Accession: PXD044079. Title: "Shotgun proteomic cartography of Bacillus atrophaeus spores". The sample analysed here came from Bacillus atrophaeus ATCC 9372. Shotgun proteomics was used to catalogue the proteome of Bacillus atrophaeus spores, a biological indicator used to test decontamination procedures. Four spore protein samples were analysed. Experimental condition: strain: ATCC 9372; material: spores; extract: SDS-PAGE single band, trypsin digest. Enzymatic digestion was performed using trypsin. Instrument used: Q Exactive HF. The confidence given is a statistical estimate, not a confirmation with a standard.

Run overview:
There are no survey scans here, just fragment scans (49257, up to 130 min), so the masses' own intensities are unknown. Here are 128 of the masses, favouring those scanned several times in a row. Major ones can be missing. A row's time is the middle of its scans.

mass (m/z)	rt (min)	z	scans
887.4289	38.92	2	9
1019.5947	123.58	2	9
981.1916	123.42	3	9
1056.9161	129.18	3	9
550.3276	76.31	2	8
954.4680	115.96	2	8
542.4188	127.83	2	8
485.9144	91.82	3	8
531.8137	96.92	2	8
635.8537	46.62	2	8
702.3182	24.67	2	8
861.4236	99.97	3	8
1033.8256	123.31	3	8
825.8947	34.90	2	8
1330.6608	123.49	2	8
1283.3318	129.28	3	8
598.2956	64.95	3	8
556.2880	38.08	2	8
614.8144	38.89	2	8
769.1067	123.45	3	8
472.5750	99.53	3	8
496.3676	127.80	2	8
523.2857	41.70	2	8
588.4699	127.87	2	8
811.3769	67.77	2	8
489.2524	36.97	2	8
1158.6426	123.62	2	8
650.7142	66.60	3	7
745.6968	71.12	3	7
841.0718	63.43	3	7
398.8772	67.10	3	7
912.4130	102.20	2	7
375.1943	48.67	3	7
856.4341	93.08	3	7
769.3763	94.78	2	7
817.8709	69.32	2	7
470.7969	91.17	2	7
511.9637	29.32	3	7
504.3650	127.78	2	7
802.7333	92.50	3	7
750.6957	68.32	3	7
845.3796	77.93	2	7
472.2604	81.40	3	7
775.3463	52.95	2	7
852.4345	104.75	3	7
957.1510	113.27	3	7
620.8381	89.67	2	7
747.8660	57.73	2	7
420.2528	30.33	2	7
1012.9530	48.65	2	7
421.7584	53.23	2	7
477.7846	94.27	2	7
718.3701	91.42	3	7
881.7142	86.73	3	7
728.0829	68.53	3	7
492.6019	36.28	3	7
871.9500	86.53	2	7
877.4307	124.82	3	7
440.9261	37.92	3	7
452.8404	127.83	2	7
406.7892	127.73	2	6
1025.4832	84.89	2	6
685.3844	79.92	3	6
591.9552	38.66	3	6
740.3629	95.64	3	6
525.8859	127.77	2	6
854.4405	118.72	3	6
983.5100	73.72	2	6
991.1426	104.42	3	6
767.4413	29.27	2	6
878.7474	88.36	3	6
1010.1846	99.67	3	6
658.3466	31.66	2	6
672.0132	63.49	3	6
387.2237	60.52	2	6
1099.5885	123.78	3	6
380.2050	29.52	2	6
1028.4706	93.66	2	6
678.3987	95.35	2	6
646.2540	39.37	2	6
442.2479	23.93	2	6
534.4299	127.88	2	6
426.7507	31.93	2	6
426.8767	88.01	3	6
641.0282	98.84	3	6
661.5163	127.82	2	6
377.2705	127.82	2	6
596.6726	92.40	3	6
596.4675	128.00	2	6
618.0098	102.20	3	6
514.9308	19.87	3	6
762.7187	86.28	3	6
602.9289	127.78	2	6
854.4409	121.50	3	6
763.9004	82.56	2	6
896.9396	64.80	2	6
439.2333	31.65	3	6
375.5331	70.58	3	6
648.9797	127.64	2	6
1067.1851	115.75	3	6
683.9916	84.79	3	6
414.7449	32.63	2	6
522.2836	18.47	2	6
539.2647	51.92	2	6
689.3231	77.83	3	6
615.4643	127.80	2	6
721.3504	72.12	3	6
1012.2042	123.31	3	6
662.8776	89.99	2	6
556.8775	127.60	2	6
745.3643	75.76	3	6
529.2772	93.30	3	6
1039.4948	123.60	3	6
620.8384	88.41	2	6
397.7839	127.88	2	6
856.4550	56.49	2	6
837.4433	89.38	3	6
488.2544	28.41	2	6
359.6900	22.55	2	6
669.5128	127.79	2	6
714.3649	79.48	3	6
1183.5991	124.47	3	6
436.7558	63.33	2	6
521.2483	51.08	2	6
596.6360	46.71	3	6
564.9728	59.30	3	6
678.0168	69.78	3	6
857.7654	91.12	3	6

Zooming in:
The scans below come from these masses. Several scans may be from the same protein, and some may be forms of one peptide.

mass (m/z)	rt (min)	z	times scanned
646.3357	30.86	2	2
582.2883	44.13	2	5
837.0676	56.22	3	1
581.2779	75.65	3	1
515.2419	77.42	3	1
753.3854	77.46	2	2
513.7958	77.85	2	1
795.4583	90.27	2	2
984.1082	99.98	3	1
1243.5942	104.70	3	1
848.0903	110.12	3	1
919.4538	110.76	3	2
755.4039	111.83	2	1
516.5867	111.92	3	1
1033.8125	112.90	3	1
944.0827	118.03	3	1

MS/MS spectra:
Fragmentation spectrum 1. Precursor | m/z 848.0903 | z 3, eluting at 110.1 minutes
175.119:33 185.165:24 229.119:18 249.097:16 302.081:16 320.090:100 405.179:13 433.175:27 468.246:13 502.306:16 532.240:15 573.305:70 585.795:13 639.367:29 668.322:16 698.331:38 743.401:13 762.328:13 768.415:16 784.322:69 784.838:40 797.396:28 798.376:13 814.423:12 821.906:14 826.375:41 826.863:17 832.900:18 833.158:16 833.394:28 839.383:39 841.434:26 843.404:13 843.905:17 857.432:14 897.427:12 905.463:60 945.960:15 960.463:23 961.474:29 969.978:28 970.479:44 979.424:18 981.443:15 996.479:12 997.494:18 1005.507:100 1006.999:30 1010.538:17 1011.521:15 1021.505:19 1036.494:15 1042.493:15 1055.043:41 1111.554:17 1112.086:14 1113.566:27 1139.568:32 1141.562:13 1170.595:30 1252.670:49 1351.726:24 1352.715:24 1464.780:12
Marked peaks:
mz,ion
175.119,y1
502.306,y4
639.367,y5
768.415,y6
1010.538,y8
1139.568,y9
1252.670,y10
1351.726,y11
841.434,y14²⁺
905.463,y16²⁺
969.978,y17²⁺
1005.507,y18²⁺
1055.043,y19²⁺
320.090,b3
433.175,b4
532.240,b5
961.474,y17-NH3²⁺
302.081,b3-H2O
468.246,b5-CH4SO
668.322,b7-CH4SO
405.179,a4
970.479,y17²⁺ iso1
Hits:
1. DGM(+15.99)LVAEGAGC(+57.02)LVLEELEHAQKR with an M+1 precursor | very strong, 99%

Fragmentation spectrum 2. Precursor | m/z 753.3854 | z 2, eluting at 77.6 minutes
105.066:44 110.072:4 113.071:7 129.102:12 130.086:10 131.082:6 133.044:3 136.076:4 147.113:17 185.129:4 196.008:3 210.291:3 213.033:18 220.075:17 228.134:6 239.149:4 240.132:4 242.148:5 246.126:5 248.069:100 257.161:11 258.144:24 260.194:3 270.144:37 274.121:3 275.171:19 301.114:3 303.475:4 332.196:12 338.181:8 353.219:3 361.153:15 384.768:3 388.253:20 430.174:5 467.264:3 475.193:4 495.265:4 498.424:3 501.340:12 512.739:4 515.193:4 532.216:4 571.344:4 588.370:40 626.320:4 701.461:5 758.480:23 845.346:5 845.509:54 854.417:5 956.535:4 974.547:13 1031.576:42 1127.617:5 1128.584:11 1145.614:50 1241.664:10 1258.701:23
Marked peaks:
mz,ion
147.113,y1
275.171,y2
388.253,y3
501.340,y4
588.370,y5
701.461,y6
758.480,y7
845.509,y8
974.547,y9
1031.576,y10
1145.614,y11
1258.701,y12
248.069,b2
361.153,b3
475.193,b4
532.216,b5
129.102,y1-H2O
130.086,y1-NH3
257.161,y2-H2O
258.144,y2-NH3
571.344,y5-NH3
956.535,y9-H2O
1127.617,y11-H2O
1128.584,y11-NH3
1241.664,y12-NH3
515.193,b5-NH3
220.075,a2
228.134,int. LN
242.148,int. IQ
246.126,int. C(+57.02)L-CO
274.121,int. C(+57.02)L
301.114,int. NGE
133.044,C(cam) immonium
Hits:
1. SC(+57.02)LNGESGISLIQK | very strong, 99%

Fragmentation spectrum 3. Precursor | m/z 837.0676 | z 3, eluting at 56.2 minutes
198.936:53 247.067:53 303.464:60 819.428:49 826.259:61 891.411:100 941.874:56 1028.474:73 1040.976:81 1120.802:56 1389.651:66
Marked peaks:
mz,ion
891.411,y9
1028.474,y10
1040.976,y20²⁺
Hits:
1. KADITTDDVSYISAHGTGTQANDK with an M+1 precursor | weak, 60%
2. something else | weak, 40%

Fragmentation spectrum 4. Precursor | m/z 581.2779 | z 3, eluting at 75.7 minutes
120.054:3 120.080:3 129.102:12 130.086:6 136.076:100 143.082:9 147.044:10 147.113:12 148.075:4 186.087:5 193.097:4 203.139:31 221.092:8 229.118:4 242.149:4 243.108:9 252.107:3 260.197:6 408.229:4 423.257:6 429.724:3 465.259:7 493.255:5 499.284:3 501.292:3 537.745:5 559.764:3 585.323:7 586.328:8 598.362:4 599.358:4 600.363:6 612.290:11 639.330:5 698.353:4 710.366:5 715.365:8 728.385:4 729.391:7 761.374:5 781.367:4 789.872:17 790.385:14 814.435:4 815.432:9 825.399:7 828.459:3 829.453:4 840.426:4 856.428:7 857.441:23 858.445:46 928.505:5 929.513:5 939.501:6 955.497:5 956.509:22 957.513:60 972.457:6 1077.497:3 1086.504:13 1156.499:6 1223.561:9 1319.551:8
Marked peaks:
mz,ion
147.113,y1
260.197,y2
423.257,y3
639.330,y5
710.366,y6
825.399,y7
972.457,y8
1086.504,y9
1223.561,y10
612.290,y10²⁺
761.374,y13²⁺
789.872,y14²⁺
221.092,b2
1319.551,b12
129.102,y1-H2O
130.086,y1-NH3
781.367,y14-NH3²⁺
193.097,a2
243.108,int. GGQ
120.080,F immonium
136.076,Y immonium
Hits:
1. YGGQIHNFDASEYIK | very strong, 99%

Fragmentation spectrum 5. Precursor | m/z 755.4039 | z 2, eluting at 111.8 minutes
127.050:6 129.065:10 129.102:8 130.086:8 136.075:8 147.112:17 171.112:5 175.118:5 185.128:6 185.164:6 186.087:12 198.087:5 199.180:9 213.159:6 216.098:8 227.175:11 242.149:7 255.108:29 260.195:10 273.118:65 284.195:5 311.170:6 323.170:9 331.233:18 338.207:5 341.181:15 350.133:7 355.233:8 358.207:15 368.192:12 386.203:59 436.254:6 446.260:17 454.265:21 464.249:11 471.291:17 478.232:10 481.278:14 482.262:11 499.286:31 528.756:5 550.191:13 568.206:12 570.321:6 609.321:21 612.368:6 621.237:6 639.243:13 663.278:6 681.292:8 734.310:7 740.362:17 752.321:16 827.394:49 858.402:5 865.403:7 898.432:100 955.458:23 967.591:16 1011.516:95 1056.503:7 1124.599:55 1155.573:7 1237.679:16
Marked peaks:
mz,ion
147.112,y1
260.195,y2
331.233,y3
446.260,y4
609.321,y5
740.362,y6
827.394,y7
898.432,y8
1011.516,y9
1124.599,y10
1237.679,y11
273.118,b3
386.203,b4
499.286,b5
612.368,b6
129.102,y1-H2O
130.086,y1-NH3
127.050,b2-H2O
255.108,b3-H2O
368.192,b4-H2O
481.278,b5-H2O
482.262,b5-NH3
358.207,a4
471.291,a5
185.128,int. IA
198.087,int. SQ-H2O
199.180,int. LL-CO
216.098,int. SQ
227.175,int. LL
242.149,int. QL
350.133,int. YDA
355.233,int. QLL
136.075,Y immonium
Hits:
1. GSQLLIASMYDAIK | very strong, 99%

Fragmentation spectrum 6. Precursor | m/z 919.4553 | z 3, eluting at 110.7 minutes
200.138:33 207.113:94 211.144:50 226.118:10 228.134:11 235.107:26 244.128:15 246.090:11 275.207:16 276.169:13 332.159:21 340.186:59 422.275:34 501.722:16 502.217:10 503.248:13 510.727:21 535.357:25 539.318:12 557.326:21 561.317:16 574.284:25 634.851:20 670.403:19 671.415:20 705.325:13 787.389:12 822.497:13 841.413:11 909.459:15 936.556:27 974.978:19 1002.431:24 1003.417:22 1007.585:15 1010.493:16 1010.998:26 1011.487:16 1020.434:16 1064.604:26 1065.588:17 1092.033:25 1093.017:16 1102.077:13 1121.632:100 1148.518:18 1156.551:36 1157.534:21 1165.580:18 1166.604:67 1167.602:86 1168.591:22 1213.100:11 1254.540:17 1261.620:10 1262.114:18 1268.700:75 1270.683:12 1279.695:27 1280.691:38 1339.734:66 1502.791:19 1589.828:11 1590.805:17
Marked peaks:
mz,ion
275.207,y2
422.275,y3
535.357,y4
822.497,y7
936.556,y8
1007.585,y9
1064.604,y10
1121.632,y11
561.317,y11²⁺
1268.700,y12
634.851,y12²⁺
1339.734,y13
1502.791,y14
1589.828,y15
909.459,y17²⁺
974.978,y18²⁺
1010.493,y19²⁺
1092.033,y20²⁺
1156.551,y21²⁺
1213.100,y22²⁺
1261.620,y23²⁺
841.413,y23³⁺
235.107,b2
332.159,b3
574.284,b5
1254.540,b11
207.113,a2
211.144,int. PI
246.090,int. MN
276.169,int. FK
340.186,int. PIE
503.248,int. PIEY
705.325,int. PIEYAM
1010.998,y19²⁺ iso1
1262.114,y23²⁺ iso1
Hits:
1. SFPIEYAMNNSYAFGGANSSIIFKK | very strong, 99%

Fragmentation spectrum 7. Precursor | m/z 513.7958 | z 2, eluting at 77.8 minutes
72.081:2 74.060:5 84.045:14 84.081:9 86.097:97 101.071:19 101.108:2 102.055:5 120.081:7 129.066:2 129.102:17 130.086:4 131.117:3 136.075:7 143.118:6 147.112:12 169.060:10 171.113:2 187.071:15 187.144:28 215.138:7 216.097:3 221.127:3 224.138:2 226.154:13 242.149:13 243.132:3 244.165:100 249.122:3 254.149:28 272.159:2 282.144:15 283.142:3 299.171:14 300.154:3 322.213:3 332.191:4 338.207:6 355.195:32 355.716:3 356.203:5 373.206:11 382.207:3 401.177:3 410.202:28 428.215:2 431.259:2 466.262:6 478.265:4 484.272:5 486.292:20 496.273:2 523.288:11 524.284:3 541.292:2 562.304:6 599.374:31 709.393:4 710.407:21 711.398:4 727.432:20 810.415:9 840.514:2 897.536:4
Marked peaks:
mz,ion
147.112,y1
244.165,y2
373.206,y3
486.292,y4
599.374,y5
727.432,y6
840.514,y7
897.536,y8
187.071,b2
300.154,b3
428.215,b4
541.292,b5
129.102,y1-H2O
130.086,y1-NH3
226.154,y2-H2O
355.195,y3-H2O
710.407,y6-NH3
169.060,b2-H2O
282.144,b3-H2O
410.202,b4-H2O
523.288,b5-H2O
102.055,a1
272.159,a3
143.118,int. GI-CO
171.113,int. GI
215.138,int. LE-CO
242.149,int. IQ
243.132,int. LE
299.171,int. GIQ
484.272,int. QLLE
84.045,E-H2O immonium
84.081,K-NH3 immonium
86.097,L/I immonium
101.071,Q immonium
101.108,K immonium
Hits:
1. EGIQLLEPK | very strong, 99%

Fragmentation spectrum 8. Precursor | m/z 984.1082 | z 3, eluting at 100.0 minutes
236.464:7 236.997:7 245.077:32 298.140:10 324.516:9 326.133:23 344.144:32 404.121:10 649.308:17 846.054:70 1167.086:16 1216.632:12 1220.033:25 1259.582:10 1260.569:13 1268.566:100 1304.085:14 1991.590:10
Marked peaks:
mz,ion
649.308,y5
1220.033,y20²⁺
1268.566,y21²⁺
1304.085,y22²⁺
245.077,b2
344.144,b3
1259.582,y21-H2O²⁺
326.133,b3-H2O
404.121,int. ENC(+57.02)
Hits:
1. EDVAPPTINFELKDENC(+57.02)DVDC(+57.02)ISNR | weak, 60%
2. something else | weak, 40%

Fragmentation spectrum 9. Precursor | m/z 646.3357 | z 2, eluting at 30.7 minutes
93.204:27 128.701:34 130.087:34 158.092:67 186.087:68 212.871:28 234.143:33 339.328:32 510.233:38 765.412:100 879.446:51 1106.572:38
Marked peaks:
mz,ion
765.412,y6
879.446,y7
1106.572,y9
186.087,b2
130.087,y1-NH3
510.233,b5-NH3
158.092,a2
Hits:
1. NANLNPETYKK | strong, 90%

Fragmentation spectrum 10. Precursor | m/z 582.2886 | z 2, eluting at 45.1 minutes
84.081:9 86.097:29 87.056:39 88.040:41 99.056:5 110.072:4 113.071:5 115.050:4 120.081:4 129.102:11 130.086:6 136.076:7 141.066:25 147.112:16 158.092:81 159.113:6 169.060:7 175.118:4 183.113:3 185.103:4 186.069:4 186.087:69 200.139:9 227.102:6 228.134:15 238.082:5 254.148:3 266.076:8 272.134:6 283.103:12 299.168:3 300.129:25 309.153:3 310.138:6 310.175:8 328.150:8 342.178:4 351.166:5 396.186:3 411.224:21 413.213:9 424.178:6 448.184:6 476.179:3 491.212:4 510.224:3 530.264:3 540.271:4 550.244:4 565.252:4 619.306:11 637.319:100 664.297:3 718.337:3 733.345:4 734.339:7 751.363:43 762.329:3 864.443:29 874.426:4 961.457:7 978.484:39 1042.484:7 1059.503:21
Relative to scan 9, the neutral mass is about 128.09 Da lighter. Recurring here: that scan's b2. Shifted by that mass: that scan's y6 to 637.319 (y5 here), y7 to 751.363 (y6 here), y9 to 978.484 (y8 here).
Marked peaks:
mz,ion
147.112,y1
310.175,y2
411.224,y3
540.271,y4
637.319,y5
751.363,y6
864.443,y7
978.484,y8
186.087,b2
300.129,b3
413.213,b4
129.102,y1-H2O
130.086,y1-NH3
619.306,y5-H2O
733.345,y6-H2O
734.339,y6-NH3
961.457,y8-NH3
169.060,b2-NH3
283.103,b3-NH3
396.186,b4-NH3
510.224,b5-NH3
87.056,a1
158.092,a2
272.134,a3
200.139,int. NL-CO
227.102,int. PE
228.134,int. NL
299.168,int. ANL
310.138,int. PET-H2O
328.150,int. PET
342.178,int. NLN
491.212,int. PETY
84.081,K-NH3 immonium
86.097,L/I immonium
136.076,Y immonium
Hits:
1. NANLNPETYK | very strong, 99%

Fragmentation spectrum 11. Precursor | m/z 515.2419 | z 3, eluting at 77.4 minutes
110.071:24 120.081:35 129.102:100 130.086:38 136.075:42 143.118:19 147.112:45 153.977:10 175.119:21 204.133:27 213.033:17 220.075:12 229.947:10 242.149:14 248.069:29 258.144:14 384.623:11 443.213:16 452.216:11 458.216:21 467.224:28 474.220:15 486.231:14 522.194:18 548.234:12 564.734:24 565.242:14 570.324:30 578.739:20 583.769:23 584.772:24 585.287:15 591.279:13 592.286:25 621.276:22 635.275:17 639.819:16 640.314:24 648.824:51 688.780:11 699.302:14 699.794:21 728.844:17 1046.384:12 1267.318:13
Marked peaks:
mz,ion
147.112,y1
592.286,y11²⁺
648.824,y12²⁺
728.844,y13²⁺
486.231,y13³⁺
248.069,b2
129.102,y1-H2O
130.086,y1-NH3
258.144,y2-NH3
583.769,y11-NH3²⁺
639.819,y12-H2O²⁺
640.314,y12-NH3²⁺
220.075,a2
Hits:
1. SC(+57.02)LNGESGISLIQK, carrying a calcium ion in place of two protons (+37.947 Da) at an undetermined site | weak, 40%
2. something else | weak, 60%

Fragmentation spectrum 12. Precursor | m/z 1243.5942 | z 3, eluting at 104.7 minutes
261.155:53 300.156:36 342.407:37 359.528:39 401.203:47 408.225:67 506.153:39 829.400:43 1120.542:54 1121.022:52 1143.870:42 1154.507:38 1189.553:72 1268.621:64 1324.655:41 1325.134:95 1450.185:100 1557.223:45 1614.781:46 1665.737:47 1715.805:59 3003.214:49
Marked peaks:
mz,ion
261.155,y2
408.225,y3
1120.542,y21²⁺
1324.655,y25²⁺
1143.870,y32³⁺
300.156,b3
401.203,b4
Hits:
1. ADITTDDVSYISAHGTGTQANDKAESFAVNQLFNK | weak, 60%
2. something else | weak, 40%

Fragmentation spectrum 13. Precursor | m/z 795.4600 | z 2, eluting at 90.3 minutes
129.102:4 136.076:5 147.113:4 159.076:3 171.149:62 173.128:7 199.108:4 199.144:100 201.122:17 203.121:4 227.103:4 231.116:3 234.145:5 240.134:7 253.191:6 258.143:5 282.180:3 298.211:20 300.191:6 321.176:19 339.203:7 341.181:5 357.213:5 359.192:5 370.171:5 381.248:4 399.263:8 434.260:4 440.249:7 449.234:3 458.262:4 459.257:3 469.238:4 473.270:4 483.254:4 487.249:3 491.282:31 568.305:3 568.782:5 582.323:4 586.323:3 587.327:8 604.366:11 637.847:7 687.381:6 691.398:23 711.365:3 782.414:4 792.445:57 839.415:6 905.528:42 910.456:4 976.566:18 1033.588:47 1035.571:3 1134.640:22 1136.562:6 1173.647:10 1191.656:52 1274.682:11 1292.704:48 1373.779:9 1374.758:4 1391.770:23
Marked peaks:
mz,ion
147.113,y1
234.145,y2
321.176,y3
434.260,y4
491.282,y5
604.366,y6
691.398,y7
792.445,y8
905.528,y9
976.566,y10
1033.588,y11
1134.640,y12
1191.656,y13
1292.704,y14
1391.770,y15
199.144,b2
298.211,b3
399.263,b4
129.102,y1-H2O
473.270,y5-H2O
1173.647,y13-H2O
587.327,y13-H2O²⁺
1274.682,y14-H2O
637.847,y14-H2O²⁺
1374.758,y15-NH3
687.381,y15-H2O²⁺
381.248,b4-H2O
171.149,a2
159.076,int. TG
173.128,int. VT-CO
201.122,int. VT
240.134,int. VTG-H2O
258.143,int. VTG
282.180,int. VVT-H2O
300.191,int. VVT
357.213,int. VVTG
359.192,int. VTGT
Hits:
1. VVVTGTGAITSIGLSSK | very strong, 99%

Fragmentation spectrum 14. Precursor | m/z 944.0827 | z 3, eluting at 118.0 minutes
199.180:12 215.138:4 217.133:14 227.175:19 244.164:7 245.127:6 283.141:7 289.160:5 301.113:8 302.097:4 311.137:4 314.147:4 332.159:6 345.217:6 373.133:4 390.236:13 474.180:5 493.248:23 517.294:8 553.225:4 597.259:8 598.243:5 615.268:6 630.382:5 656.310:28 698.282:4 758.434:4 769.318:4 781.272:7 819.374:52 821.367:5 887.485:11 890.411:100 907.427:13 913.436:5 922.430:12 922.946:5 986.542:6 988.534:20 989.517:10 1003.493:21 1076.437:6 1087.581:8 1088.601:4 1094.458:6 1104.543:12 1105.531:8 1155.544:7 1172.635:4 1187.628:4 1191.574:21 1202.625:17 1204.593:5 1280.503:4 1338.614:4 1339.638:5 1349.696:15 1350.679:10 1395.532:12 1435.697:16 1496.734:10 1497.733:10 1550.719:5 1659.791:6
Marked peaks:
mz,ion
289.160,y2
493.248,y4
656.310,y5
819.374,y6
890.411,y7
1003.493,y8
1104.543,y9
1191.574,y10
1435.697,y12
1550.719,y13
301.113,b3
615.268,b6
1094.458,b10
1280.503,b12
1395.532,b13
597.259,b6-H2O
598.243,b6-NH3
1076.437,b10-H2O
215.138,int. TI
217.133,int. PF-CO
245.127,int. PF
302.097,int. GED
314.147,int. PFS-H2O
332.159,int. PFS
373.133,int. AGED
Hits:
1. NGENSIC(+57.02)FTAGEDPFSTIAYYGFNR | very strong, 99%
Another precursor seems to contribute: LLYFFDVTEQIQIEK (2+, m/z 943.51): b2 227.175, b3 390.236, y4 517.294, y5 630.382, y6 758.434, y10 1202.625

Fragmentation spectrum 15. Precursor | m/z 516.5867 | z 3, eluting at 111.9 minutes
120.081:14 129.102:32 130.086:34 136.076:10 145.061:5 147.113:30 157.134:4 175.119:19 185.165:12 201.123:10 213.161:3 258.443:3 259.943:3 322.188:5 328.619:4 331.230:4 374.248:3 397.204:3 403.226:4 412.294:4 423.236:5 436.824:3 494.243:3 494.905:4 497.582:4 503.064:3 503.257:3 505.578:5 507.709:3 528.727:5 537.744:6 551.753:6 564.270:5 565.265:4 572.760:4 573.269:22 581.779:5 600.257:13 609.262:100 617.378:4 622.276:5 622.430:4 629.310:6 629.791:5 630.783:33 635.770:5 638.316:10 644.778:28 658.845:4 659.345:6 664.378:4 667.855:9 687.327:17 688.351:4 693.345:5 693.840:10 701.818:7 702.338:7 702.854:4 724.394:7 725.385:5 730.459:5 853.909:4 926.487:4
Marked peaks:
mz,ion
147.113,y1
331.230,y3
581.779,y10²⁺
638.316,y11²⁺
702.338,y12²⁺
145.061,b2
129.102,y1-H2O
130.086,y1-NH3
573.269,y10-NH3²⁺
629.310,y11-H2O²⁺
693.345,y12-H2O²⁺
693.840,y12-NH3²⁺
136.076,Y immonium
Hits:
1. GSQLLIASMYDAIK with a calcium ion in place of two protons (+37.947 Da) (unlocalised) | very weak, 25%
2. something else | moderate, 75%

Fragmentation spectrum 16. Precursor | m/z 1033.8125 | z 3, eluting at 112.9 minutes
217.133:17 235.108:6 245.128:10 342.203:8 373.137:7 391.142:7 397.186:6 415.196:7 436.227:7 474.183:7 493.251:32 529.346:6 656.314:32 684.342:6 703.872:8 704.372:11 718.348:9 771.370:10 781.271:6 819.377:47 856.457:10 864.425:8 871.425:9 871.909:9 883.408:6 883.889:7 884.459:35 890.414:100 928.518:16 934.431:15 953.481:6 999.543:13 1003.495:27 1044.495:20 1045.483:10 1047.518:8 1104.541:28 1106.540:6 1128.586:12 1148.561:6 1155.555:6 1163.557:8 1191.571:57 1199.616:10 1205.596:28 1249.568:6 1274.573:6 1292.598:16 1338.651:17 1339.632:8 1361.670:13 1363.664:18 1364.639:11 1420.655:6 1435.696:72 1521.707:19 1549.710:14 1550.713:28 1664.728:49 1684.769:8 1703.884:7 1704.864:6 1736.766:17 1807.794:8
Compared with scan 14, the neutral mass is about 269.19 Da heavier. Shared peaks include scan 14's y4, y5, y6, y7, y8, y9, y12 and y13. Shifted by that mass: that scan's b6 to 884.459 (b8 here), b10 to 1363.664 (b12 here), b12 to 1549.710 (b14 here), b13 to 1664.728 (b15 here).
Marked peaks:
mz,ion
436.227,y3
493.251,y4
656.314,y5
819.377,y6
890.414,y7
1003.495,y8
1104.541,y9
1338.651,y11
1435.696,y12
718.348,y12²⁺
1550.713,y13
1736.766,y15
1807.794,y16
684.342,b6
771.370,b7
884.459,b8
1044.495,b9
1191.571,b10
1292.598,b11
1363.664,b12
1420.655,b13
1549.710,b14
1664.728,b15
1274.573,b11-H2O
856.457,a8
1163.557,a10
1521.707,a14
217.133,int. PF-CO
235.108,int. FS
245.128,int. PF
373.137,int. AGED
Hits:
1. IRNGENSIC(+57.02)FTAGEDPFSTIAYYGFNR | very strong, 99%

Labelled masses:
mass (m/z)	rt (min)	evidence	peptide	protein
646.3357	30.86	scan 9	NANLNPETYKK	3-oxoacyl-(Acyl-carrier-protein) synthase 2 (A0ABM5LTI8)
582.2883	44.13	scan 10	NANLNPETYK	3-oxoacyl-(Acyl-carrier-protein) synthase 2 (A0ABM5LTI8)
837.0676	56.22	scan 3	KADITTDDVSYISAHGTGTQANDK with an M+1 precursor (uncertain)	3-oxoacyl-(Acyl-carrier-protein) synthase 2 (A0ABM5LTI8), if the peptide is right
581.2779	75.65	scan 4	YGGQIHNFDASEYIK	3-oxoacyl-(Acyl-carrier-protein) synthase 2 (A0ABM5LTI8)
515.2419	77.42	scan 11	SC(+57.02)LNGESGISLIQK and a calcium ion in place of two protons (+37.947 Da), position not fixed by the fragments (only a guess)	3-oxoacyl-(Acyl-carrier-protein) synthase 2 (A0ABM5LTI8), if the peptide is right
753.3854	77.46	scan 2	SC(+57.02)LNGESGISLIQK	3-oxoacyl-(Acyl-carrier-protein) synthase 2 (A0ABM5LTI8)
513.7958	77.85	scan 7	EGIQLLEPK	3-oxoacyl-(Acyl-carrier-protein) synthase 2 (A0ABM5LTI8)
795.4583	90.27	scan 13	VVVTGTGAITSIGLSSK	3-oxoacyl-(Acyl-carrier-protein) synthase 2 (A0ABM5LTI8)
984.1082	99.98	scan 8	EDVAPPTINFELKDENC(+57.02)DVDC(+57.02)ISNR (uncertain)	3-oxoacyl-(Acyl-carrier-protein) synthase 2 (A0ABM5LTI8), if the peptide is right
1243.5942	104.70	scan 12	ADITTDDVSYISAHGTGTQANDKAESFAVNQLFNK (uncertain)	3-oxoacyl-(Acyl-carrier-protein) synthase 2 (A0ABM5LTI8), if the peptide is right
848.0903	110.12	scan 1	DGM(+15.99)LVAEGAGC(+57.02)LVLEELEHAQKR with an M+1 precursor	3-oxoacyl-(Acyl-carrier-protein) synthase 2 (A0ABM5LTI8)
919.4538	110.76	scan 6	SFPIEYAMNNSYAFGGANSSIIFKK	3-oxoacyl-(Acyl-carrier-protein) synthase 2 (A0ABM5LTI8)
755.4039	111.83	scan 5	GSQLLIASMYDAIK	3-oxoacyl-(Acyl-carrier-protein) synthase 2 (A0ABM5LTI8)
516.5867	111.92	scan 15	GSQLLIASMYDAIK with a calcium ion in place of two protons (+37.947 Da); the site is not settled (only a guess)	3-oxoacyl-(Acyl-carrier-protein) synthase 2 (A0ABM5LTI8), if the peptide is right
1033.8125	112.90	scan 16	IRNGENSIC(+57.02)FTAGEDPFSTIAYYGFNR	3-oxoacyl-(Acyl-carrier-protein) synthase 2 (A0ABM5LTI8)
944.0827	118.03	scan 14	NGENSIC(+57.02)FTAGEDPFSTIAYYGFNR	3-oxoacyl-(Acyl-carrier-protein) synthase 2 (A0ABM5LTI8)

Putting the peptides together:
- Scans 1, 2, 4, 5, 6, 7, 9, 10, 13, 14 and 16: 11 peptides of 3-oxoacyl-(Acyl-carrier-protein) synthase 2 (BATR1942_00925, A0ABM5LTI8). These scans cover residues 4-20, 25-62, 72-96, 171-197, 214-236 and 370-394 of its 399 residues. Scans 3, 8, 11, 12 and 15 may belong here too.